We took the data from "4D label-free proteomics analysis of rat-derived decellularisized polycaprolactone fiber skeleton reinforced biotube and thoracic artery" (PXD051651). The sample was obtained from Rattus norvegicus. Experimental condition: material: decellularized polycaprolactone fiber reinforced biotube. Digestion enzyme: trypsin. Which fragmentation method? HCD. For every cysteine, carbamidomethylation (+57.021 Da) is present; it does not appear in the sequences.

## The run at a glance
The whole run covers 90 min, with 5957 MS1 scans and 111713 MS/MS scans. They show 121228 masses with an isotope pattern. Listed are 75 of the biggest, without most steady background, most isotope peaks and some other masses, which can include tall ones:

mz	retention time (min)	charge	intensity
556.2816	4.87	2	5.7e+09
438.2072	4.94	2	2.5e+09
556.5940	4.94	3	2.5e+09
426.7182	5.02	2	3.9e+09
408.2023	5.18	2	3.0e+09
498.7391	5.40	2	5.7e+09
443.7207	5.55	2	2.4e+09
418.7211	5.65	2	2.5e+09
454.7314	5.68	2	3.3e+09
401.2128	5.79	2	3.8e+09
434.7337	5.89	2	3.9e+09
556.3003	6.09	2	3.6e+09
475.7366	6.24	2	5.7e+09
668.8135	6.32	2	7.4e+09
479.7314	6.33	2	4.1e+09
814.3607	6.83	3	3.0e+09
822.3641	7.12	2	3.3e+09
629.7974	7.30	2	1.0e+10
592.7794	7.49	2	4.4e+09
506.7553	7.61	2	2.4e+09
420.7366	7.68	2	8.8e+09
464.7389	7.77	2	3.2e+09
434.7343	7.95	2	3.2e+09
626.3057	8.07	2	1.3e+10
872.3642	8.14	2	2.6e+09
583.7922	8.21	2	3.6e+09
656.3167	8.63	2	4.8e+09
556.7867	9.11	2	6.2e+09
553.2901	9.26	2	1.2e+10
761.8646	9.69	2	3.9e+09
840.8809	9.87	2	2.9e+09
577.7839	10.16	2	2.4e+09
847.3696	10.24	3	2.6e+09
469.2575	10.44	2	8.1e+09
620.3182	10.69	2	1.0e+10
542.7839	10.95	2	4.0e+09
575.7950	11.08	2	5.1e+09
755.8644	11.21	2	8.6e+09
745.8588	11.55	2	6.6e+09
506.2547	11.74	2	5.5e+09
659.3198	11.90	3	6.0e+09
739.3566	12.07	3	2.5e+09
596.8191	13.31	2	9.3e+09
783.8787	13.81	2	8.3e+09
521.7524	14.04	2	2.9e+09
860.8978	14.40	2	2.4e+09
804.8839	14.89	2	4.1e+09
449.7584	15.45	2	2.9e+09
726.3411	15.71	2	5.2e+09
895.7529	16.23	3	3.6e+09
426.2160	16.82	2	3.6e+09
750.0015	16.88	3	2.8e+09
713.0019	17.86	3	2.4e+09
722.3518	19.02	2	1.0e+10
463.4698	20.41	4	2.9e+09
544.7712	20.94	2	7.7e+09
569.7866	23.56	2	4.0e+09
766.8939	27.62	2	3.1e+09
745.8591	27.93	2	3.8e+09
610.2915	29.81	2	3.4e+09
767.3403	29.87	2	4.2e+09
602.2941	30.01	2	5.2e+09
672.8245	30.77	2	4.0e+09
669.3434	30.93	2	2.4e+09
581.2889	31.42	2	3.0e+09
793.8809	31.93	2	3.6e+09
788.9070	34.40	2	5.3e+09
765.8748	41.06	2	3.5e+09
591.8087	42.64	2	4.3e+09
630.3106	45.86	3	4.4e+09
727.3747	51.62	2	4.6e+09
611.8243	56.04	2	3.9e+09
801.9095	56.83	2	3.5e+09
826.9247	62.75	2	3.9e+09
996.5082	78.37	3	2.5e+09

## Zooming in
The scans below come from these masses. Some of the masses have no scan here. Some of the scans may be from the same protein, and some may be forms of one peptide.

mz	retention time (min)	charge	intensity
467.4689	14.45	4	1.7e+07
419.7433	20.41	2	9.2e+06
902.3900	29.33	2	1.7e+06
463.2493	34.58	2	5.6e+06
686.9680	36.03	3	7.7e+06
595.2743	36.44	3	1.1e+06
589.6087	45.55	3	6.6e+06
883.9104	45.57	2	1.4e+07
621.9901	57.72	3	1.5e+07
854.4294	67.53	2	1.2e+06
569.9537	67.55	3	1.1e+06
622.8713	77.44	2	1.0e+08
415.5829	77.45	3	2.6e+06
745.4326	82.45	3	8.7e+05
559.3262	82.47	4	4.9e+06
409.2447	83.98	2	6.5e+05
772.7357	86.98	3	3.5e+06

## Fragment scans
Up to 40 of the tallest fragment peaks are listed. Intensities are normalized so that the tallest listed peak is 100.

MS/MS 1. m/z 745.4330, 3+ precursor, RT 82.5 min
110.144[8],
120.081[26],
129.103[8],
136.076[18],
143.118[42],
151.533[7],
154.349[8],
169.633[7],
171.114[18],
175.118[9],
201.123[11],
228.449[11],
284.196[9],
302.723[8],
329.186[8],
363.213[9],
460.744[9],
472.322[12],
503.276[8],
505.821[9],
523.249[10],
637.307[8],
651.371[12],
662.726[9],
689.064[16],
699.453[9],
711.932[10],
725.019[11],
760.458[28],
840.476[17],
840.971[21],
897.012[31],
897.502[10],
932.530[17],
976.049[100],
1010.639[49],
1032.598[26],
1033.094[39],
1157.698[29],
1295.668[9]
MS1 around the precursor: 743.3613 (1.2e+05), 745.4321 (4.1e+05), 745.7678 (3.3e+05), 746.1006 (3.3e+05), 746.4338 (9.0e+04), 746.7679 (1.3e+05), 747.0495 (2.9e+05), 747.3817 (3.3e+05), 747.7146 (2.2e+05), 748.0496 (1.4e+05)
Matched peaks:
  120.081 immonium F
  143.118 a(2)
  171.114 b(2)
  175.118 y(1)
  201.123 IS internal
  284.196 b(3)
  363.213 PHK internal
  472.322 y(4)
  505.821 y(9) 2+
  699.453 y(6)
  711.932 y(12) 2+
  760.458 y(13) 2+
  840.476 y(14) 2+
  840.971 y(14) 2+ M+1
  897.012 y(15) 2+
  932.530 y(16) 2+
  976.049 y(17) 2+
  1010.639 y(9)
  1032.598 y(18) 2+
  1033.094 y(18) 2+ M+1
  1157.698 y(10)
Plausible peptides: {"GLISALCPHKFPTLQVLALR": "near certain, 99%"}
From: Monocyte differentiation antigen CD14 (Cd14, Q63691)

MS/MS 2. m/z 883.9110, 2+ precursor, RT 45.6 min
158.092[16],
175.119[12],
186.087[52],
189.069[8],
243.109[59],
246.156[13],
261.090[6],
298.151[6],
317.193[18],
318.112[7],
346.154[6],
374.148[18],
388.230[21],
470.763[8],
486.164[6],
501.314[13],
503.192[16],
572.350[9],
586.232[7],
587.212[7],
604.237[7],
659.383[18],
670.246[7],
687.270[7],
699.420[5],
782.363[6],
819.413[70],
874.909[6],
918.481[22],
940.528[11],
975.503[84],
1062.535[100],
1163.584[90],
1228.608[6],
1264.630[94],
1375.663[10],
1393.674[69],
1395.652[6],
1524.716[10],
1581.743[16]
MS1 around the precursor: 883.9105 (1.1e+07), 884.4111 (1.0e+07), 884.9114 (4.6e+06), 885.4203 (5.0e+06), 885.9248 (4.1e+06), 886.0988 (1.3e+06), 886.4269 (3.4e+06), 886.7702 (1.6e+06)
Matched peaks:
  158.092 a(2)
  175.119 y(1)
  186.087 b(2)
  189.069 GM internal
  243.109 b(3)
  246.156 y(2)
  261.090 ME internal
  317.193 y(3)
  318.112 GME internal
  346.154 a(4)
  374.148 b(4)
  388.230 y(4)
  486.164 b(5)-NH3
  501.314 y(5)
  503.192 b(5)
  572.350 y(6)
  586.232 b(6)-H2O
  587.212 b(6)-NH3
  604.237 b(6)
  659.383 y(7)
  687.270 b(7)-H2O
  782.363 y(16)-H2O 2+
  819.413 y(8)
  874.909 precursor-H2O 2+
  918.481 y(9)
  975.503 y(10)
  1062.535 y(11)
  1163.584 y(12)
  1264.630 y(13)
  1375.663 y(14)-H2O
  1393.674 y(14)
  1524.716 y(15)
  1581.743 y(16)
Plausible peptides: {"NAGMETTSGVCSALAAAR": "near certain, 99%"}
From: Monocyte differentiation antigen CD14 (Cd14, Q63691)

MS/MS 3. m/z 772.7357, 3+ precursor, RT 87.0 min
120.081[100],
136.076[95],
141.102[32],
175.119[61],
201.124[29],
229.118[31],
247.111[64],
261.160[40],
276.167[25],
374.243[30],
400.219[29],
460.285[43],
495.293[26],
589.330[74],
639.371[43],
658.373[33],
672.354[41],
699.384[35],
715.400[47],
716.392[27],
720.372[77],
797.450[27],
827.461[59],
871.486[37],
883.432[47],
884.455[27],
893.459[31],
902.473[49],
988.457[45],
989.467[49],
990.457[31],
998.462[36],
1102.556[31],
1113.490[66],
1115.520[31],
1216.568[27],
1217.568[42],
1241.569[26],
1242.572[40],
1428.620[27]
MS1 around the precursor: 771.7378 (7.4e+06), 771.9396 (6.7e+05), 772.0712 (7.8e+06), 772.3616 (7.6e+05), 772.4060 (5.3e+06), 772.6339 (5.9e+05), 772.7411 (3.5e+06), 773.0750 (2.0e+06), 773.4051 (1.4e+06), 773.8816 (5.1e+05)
Matched peaks:
  120.081 immonium F
  201.124 a(2)
  229.118 b(2)
  672.354 y(6)
  883.432 y(8)-H2O
  988.457 y(9)
  989.467 y(9) M+1
  1216.568 y(11)
  1217.568 y(11) M+1
Plausible peptides: {"Q[+0.9840]VGVFPALATLDLSDNPELGEK as its M+2 isotope": "long shot, 30%", "QVGVFPALATLDLSDNPELGEK as its M+3 isotope": "long shot, 30%"}
Deamidation and a 13C precursor both add about 1 Da.
From: Monocyte differentiation antigen CD14 (Cd14, Q63691), if the peptide is right

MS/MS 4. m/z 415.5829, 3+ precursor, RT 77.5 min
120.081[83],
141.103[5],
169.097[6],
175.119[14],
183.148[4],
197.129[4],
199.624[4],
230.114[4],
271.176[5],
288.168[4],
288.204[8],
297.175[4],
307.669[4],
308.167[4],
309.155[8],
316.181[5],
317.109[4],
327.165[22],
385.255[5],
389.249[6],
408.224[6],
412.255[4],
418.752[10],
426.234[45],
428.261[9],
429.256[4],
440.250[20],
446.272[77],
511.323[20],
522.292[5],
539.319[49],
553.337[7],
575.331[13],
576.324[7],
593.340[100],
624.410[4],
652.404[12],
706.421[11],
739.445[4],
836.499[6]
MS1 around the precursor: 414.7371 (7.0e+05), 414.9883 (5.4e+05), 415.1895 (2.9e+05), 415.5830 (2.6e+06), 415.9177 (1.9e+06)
Matched peaks:
  120.081 immonium F
  175.119 y(1)
  197.129 b(2)
  230.114 TQ internal
  271.176 y(2)-NH3
  288.168 y(5)-H2O 2+
  288.204 y(2)
  297.175 y(5) 2+
  309.155 PTQ-H2O internal
  327.165 PTQ internal
  389.249 y(3)
  408.224 b(4)-H2O
  426.234 b(4)
  428.261 y(4)-H2O
  440.250 PTQI internal
  446.272 y(4)
  511.323 a(5)
  522.292 b(5)-NH3
  539.319 b(5)
  553.337 PTQIL internal
  575.331 y(5)-H2O
  593.340 y(5)
  624.410 a(6)
  652.404 b(6)
  706.421 y(6)
Plausible peptides: {"VPTQILFGTLR": "near certain, 99%"}
From: Monocyte differentiation antigen CD14 (Cd14, Q63691)

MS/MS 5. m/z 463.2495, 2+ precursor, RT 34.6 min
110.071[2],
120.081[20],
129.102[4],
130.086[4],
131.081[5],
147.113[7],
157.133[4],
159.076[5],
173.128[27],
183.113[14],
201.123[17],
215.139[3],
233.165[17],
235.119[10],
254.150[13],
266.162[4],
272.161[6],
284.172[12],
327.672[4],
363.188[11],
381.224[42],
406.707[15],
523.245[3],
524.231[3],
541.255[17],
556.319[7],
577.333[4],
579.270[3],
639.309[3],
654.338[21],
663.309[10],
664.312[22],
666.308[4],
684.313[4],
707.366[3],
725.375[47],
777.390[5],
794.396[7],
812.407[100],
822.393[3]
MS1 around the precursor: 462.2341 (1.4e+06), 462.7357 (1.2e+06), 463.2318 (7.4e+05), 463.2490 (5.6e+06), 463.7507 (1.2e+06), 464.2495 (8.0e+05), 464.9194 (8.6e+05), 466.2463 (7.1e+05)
Matched peaks:
  110.071 immonium H
  129.102 y(1)-H2O
  130.086 y(1)-NH3
  131.081 SA-CO internal
  147.113 y(1)
  159.076 SA internal
  173.128 a(2)
  183.113 b(2)-H2O
  201.123 b(2)
  235.119 PH internal
  254.150 b(3)-H2O
  266.162 y(2)-H2O
  272.161 b(3)
  284.172 y(2)
  327.672 y(5) 2+
  363.188 y(6) 2+
  381.224 y(3)
  406.707 y(7) 2+
  523.245 y(4)-H2O
  524.231 y(4)-NH3
  541.255 y(4)
  654.338 y(5)
  725.375 y(6)
  794.396 y(7)-H2O
  812.407 y(7)
Plausible peptides: {"ISALCPHK": "near certain, 99%"}
From: Monocyte differentiation antigen CD14 (Cd14, Q63691)

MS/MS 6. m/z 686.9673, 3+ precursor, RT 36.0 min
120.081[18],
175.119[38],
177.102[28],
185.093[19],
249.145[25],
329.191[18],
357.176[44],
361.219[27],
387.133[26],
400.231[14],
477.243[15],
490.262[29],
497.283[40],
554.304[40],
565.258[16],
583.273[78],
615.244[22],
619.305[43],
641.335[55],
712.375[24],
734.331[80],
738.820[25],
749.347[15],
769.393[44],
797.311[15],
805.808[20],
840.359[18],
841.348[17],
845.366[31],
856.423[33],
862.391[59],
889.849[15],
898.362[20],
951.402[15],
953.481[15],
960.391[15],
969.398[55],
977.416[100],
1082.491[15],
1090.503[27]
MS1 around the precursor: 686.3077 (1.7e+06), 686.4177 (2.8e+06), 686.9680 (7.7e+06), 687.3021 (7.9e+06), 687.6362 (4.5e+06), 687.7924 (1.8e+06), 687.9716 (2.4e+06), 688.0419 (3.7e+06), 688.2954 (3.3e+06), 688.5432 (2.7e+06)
Matched peaks:
  175.119 y(1)
  185.093 b(2)
  357.176 b(4)
  361.219 y(3)
  387.133 EPC internal
  490.262 y(4)
  565.258 b(6)-H2O
  583.273 b(6)
  615.244 PCELD internal
  619.305 y(5)
  734.331 y(6)
  738.820 y(12) 2+
  840.359 b(8)
  845.366 y(7)-NH3
  862.391 y(7)
  960.391 y(8)-NH3
  969.398 b(9)
  977.416 y(8)
  1082.491 b(10)
  1090.503 y(9)
Plausible peptides: {"SPATPEPCELDQDEESVR": "near certain, 99%"}
From: Monocyte differentiation antigen CD14 (Cd14, Q63691)

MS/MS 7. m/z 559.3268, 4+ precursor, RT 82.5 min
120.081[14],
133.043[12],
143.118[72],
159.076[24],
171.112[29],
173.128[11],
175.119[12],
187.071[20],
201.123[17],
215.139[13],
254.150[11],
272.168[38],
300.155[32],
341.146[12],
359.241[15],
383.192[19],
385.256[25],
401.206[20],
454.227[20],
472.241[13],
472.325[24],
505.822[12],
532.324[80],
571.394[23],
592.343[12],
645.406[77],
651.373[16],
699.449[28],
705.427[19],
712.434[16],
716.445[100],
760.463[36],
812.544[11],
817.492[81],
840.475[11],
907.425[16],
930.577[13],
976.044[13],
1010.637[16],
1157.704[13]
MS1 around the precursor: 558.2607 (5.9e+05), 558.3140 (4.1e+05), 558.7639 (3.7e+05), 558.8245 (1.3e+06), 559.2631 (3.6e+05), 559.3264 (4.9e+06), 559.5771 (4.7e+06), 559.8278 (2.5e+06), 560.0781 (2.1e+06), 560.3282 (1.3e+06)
Same neutral mass as scan 1, at another charge and at about the same time. The peaks in common include that scan's y(4), y(6), y(9), y(9) 2+, y(10), y(13) 2+, y(14) 2+ and y(17) 2+.
Matched peaks:
  120.081 immonium F
  133.043 immonium C(cam)
  143.118 a(2)
  171.112 b(2)
  175.119 y(1)
  359.241 y(3)
  472.325 y(4)
  505.822 y(9) 2+
  571.394 y(5)
  699.449 y(6)
  760.463 y(13) 2+
  812.544 y(7)
  840.475 y(14) 2+
  976.044 y(17) 2+
  1010.637 y(9)
  1157.704 y(10)
Plausible peptides: {"GLISALCPHKFPTLQVLALR": "near certain, 99%"}
From: Monocyte differentiation antigen CD14 (Cd14, Q63691)

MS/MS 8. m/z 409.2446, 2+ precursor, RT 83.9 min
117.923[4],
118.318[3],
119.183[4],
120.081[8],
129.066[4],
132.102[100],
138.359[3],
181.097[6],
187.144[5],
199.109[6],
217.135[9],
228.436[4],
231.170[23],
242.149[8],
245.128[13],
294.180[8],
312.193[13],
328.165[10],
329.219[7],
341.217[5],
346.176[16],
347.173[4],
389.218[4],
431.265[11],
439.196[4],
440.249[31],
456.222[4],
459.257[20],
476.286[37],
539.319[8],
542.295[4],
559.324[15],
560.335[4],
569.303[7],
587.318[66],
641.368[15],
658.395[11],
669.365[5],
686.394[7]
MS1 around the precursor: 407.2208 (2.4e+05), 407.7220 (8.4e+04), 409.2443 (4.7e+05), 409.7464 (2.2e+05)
Matched peaks:
  120.081 immonium F
  132.102 y(1)
  181.097 PT-H2O internal
  199.109 PT internal
  217.135 a(2)
  231.170 y(2)
  242.149 LQ internal
  245.128 b(2)
  294.180 PTL-H2O internal
  312.193 PTL internal
  328.165 b(3)-H2O
  341.217 y(3)-H2O
  346.176 b(3)
  431.265 a(4)
  440.249 PTLQ internal
  459.257 b(4)
  539.319 PTLQV internal
  559.324 a(5)
  569.303 b(5)-H2O
  587.318 b(5)
  669.365 b(6)-NH3
Plausible peptides: {"FPTLQVL": "very likely, 95%"}
From: Monocyte differentiation antigen CD14 (Cd14, Q63691)

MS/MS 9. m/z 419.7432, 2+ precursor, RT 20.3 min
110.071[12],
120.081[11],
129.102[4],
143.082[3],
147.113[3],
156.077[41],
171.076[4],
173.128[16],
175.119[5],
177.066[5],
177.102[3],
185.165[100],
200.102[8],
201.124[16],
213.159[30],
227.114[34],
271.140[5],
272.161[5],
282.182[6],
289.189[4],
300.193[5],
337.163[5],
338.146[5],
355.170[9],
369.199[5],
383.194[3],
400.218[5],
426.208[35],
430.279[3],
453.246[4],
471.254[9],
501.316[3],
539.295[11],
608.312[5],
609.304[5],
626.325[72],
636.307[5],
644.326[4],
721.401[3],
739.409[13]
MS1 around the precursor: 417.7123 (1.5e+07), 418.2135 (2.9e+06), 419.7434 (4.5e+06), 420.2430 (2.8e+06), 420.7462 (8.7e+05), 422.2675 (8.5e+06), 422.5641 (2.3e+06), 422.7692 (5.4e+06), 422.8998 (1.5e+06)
Matched peaks:
  110.071 immonium H
  156.077 y(1)
  173.128 LS-CO internal
  185.165 a(2)
  200.102 AQ internal
  201.124 LS internal
  213.159 b(2)
  227.114 y(2)
  271.140 AQA internal
  272.161 SIA internal
  282.182 b(3)-H2O
  300.193 b(3)
  337.163 y(3)-H2O
  338.146 y(3)-NH3
  355.170 y(3)
  400.218 SIAQ internal
  426.208 y(4)
  539.295 y(5)
  608.312 y(6)-H2O
  609.304 y(6)-NH3
  626.325 y(6)
  721.401 y(7)-H2O
  739.409 y(7)
Plausible peptides: {"VLSIAQAH": "near certain, 99%"}
From: Monocyte differentiation antigen CD14 (Cd14, Q63691)

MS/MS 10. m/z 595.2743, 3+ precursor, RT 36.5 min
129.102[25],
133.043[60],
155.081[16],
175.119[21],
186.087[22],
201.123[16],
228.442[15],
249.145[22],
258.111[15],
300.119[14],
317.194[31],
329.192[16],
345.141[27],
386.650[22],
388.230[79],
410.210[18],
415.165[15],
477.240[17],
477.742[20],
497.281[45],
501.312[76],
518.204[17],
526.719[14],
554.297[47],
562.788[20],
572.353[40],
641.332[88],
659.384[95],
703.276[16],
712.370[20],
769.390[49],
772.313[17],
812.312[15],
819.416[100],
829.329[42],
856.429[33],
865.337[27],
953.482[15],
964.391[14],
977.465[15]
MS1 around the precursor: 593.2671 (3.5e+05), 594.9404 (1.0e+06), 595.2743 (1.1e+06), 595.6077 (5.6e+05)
Matched peaks:
  133.043 immonium C(cam)
  175.119 y(1)
  186.087 b(2)
  317.194 y(3)
  388.230 y(4)
  410.210 y(8) 2+
  501.312 y(5)
  572.353 y(6)
  659.384 y(7)
  703.276 b(7)-H2O
  819.416 y(8)
  865.337 b(9)
Plausible peptides: {"NAGM[+15.9949]ETTSGVCSALAAAR as its M+1 isotope": "near certain, 99%"}
From: Monocyte differentiation antigen CD14 (Cd14, Q63691)

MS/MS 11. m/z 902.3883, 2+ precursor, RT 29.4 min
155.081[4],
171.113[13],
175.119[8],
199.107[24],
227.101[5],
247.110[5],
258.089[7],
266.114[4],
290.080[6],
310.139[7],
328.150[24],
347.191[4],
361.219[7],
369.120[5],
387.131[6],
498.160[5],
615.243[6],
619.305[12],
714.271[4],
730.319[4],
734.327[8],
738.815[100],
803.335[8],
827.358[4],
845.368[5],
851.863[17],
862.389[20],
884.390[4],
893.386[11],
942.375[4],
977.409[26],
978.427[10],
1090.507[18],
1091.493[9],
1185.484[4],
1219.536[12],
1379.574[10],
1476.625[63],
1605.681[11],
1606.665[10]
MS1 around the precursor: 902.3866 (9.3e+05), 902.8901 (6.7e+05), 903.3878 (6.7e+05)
Relative to scan 6, this peptide measures about 255.12 Da lighter. Shared peaks include that scan's y(1), y(3), y(5), y(6), y(7), y(8), y(9) and y(12) 2+. Shifted by that mass: scan 6's b(6) to 328.150 (b(3) here), b(9) to 714.271 (b(6) here), b(10) to 827.358 (b(7) here).
Matched peaks:
  171.113 a(2)
  175.119 y(1)
  199.107 b(2)
  227.101 PE internal
  258.089 PC internal
  290.080 CE internal
  310.139 b(3)-H2O
  328.150 b(3)
  361.219 y(3)
  369.120 EPC-H2O internal
  387.131 EPC internal
  615.243 PCELD internal
  619.305 y(5)
  714.271 b(6)
  734.327 y(6)
  738.815 y(12) 2+
  803.335 y(13) 2+
  827.358 b(7)
  845.368 y(7)-NH3
  851.863 y(14) 2+
  862.389 y(7)
  893.386 precursor-H2O 2+
  942.375 b(8)
  977.409 y(8)
  1090.507 y(9)
  1185.484 b(10)
  1219.536 y(10)
  1379.574 y(11)
  1476.625 y(12)
  1605.681 y(13)
Plausible peptides: {"TPEPCELDQDEESVR": "near certain, 99%"}
From: Monocyte differentiation antigen CD14 (Cd14, Q63691)

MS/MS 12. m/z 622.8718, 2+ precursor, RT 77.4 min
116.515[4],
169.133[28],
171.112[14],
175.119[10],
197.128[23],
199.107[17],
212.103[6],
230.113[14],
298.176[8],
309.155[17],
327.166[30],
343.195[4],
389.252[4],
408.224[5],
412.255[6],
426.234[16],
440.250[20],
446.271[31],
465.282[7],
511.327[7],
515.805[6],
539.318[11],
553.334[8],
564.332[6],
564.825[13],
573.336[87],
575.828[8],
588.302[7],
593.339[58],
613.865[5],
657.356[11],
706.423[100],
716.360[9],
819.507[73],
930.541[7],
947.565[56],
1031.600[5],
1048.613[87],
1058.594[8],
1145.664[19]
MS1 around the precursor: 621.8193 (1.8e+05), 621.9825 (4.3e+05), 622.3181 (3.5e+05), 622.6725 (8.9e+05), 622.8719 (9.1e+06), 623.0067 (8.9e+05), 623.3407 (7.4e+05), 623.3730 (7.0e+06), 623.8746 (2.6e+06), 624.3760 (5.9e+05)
Same neutral mass as scan 4, at another charge and at about the same time. Recurring here: that scan's b(2), b(4), b(5), y(1), y(3), y(4), y(5) and y(6).
Matched peaks:
  169.133 a(2)
  171.112 PT-CO internal
  175.119 y(1)
  197.128 b(2)
  199.107 PT internal
  212.103 TQ-H2O internal
  230.113 TQ internal
  298.176 b(3)
  309.155 PTQ-H2O internal
  327.166 PTQ internal
  343.195 TQI internal
  389.252 y(3)
  408.224 b(4)-H2O
  426.234 b(4)
  440.250 PTQI internal
  446.271 y(4)
  465.282 y(8)-H2O 2+
  515.805 y(9)-H2O 2+
  539.318 b(5)
  553.334 PTQIL internal
  564.332 y(10)-H2O 2+
  564.825 y(10)-NH3 2+
  573.336 y(10) 2+
  593.339 y(5)
  613.865 precursor-H2O 2+
  706.423 y(6)
  819.507 y(7)
  930.541 y(8)-NH3
  947.565 y(8)
  1048.613 y(9)
  1145.664 y(10)
Plausible peptides: {"VPTQILFGTLR": "near certain, 99%"}
From: Monocyte differentiation antigen CD14 (Cd14, Q63691)

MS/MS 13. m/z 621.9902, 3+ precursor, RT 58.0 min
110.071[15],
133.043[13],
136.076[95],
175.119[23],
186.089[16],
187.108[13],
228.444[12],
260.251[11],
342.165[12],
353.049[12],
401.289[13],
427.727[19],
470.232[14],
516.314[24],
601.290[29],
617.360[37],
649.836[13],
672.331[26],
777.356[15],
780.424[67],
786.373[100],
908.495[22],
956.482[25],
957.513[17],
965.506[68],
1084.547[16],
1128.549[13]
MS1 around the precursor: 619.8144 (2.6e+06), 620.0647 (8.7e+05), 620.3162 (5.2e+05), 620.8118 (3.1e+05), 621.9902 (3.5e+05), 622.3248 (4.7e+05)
Matched peaks:
  136.076 immonium Y
  175.119 y(1)
  186.089 AN internal
  401.289 y(3)
  470.232 b(9)-NH3 2+
  516.314 y(4)
  601.290 b(5)
  617.360 y(5)
  672.331 b(6)
  780.424 y(6)
  786.373 b(7)
  908.495 y(7)
  956.482 b(9)
  965.506 y(8)
  1084.547 b(10)
Plausible peptides: {"RVDTEANLGQYTDIIR": "near certain, 99%"}
From: Monocyte differentiation antigen CD14 (Cd14, Q63691)

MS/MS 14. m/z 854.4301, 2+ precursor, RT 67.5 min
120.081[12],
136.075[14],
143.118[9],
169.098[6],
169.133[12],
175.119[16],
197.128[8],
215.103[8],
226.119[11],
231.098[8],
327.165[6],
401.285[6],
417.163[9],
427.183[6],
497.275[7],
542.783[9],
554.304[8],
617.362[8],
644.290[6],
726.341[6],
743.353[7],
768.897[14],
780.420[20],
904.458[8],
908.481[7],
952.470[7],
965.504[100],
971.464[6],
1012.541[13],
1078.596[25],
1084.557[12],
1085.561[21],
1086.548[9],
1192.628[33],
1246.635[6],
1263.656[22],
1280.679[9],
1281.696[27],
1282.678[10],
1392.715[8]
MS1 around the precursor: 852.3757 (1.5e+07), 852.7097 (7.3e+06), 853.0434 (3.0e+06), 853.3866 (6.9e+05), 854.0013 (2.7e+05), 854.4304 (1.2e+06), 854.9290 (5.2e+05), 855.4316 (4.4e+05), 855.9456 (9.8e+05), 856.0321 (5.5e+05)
Relative to scan 13, the neutral mass is about 156.10 Da lighter. Recurring here: scan 13's y(1), y(3), y(5), y(6), y(7) and y(8).
Matched peaks:
  136.075 immonium Y
  175.119 y(1)
  215.103 b(2)
  231.098 TE internal
  401.285 y(3)
  417.163 DTEA internal
  427.183 b(4)-H2O
  617.362 y(5)
  726.341 b(7)-NH3
  743.353 b(7)
  780.420 y(6)
  908.481 y(7)
  965.504 y(8)
  1078.596 y(9)
  1192.628 y(10)
  1246.635 y(11)-NH3
  1263.656 y(11)
  1392.715 y(12)
Plausible peptides: {"VDTEANLGQYTDIIR": "near certain, 99%"}
From: Monocyte differentiation antigen CD14 (Cd14, Q63691)

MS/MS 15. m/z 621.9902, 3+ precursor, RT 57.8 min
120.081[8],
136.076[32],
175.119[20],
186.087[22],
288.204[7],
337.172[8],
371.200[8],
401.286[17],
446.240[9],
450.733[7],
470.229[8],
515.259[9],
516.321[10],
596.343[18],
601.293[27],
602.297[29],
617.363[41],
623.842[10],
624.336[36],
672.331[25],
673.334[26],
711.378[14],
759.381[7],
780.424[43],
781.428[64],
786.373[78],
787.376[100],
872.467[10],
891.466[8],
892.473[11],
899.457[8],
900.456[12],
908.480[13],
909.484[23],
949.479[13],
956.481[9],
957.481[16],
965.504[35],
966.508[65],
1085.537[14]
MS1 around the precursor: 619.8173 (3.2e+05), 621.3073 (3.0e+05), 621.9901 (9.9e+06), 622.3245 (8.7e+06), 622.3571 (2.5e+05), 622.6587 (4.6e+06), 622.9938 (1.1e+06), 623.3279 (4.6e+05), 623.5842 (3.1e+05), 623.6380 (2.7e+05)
The same precursor as scan 13 and at about the same time. The peaks in common include that scan's b(7), b(9), y(1), y(3), y(5), y(6), y(7) and y(8).
Matched peaks:
  120.081 b(2)-NH3 2+
  136.076 immonium Y
  175.119 y(1)
  186.087 AN internal
  288.204 y(2)
  371.200 b(3)
  401.286 y(3)
  470.229 b(9)-NH3 2+
  601.293 b(5)
  617.363 y(5)
  672.331 b(6)
  780.424 y(6)
  786.373 b(7)
  899.457 b(8)
  908.480 y(7)
  956.481 b(9)
  965.504 y(8)
Plausible peptides: {"RVDTEANLGQYTDIIR": "near certain, 99%"}
From: Monocyte differentiation antigen CD14 (Cd14, Q63691)

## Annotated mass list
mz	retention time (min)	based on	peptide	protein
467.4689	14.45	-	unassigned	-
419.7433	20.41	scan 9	VLSIAQAH	Cd14
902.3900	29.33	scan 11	TPEPCELDQDEESVR	Cd14
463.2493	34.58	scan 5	ISALCPHK	Cd14
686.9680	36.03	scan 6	SPATPEPCELDQDEESVR	Cd14
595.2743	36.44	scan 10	NAGM[+15.9949]ETTSGVCSALAAAR as its M+1 isotope	Cd14
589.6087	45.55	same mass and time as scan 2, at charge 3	NAGMETTSGVCSALAAAR	Cd14
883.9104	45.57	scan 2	NAGMETTSGVCSALAAAR	Cd14
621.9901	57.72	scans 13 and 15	RVDTEANLGQYTDIIR	Cd14
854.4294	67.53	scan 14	VDTEANLGQYTDIIR	Cd14
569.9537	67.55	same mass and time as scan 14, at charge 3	VDTEANLGQYTDIIR	Cd14
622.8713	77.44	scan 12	VPTQILFGTLR	Cd14
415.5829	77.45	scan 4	VPTQILFGTLR	Cd14
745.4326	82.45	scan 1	GLISALCPHKFPTLQVLALR	Cd14
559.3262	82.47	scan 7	GLISALCPHKFPTLQVLALR	Cd14
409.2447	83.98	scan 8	FPTLQVL	Cd14
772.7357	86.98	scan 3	Q[+0.9840]VGVFPALATLDLSDNPELGEK as its M+2 isotope (only a guess)	Cd14, if the peptide is right

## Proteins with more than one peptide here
- Scans 1, 2, 4, 5, 6, 7, 8, 9, 10, 11, 12, 13, 14 and 15: 10 peptides of Monocyte differentiation antigen CD14 (Cd14, Q63691). These scans cover residues 18-35, 74-89, 103-113, 176-183 and 213-250 of its 372 residues. Scan 3 may belong here too.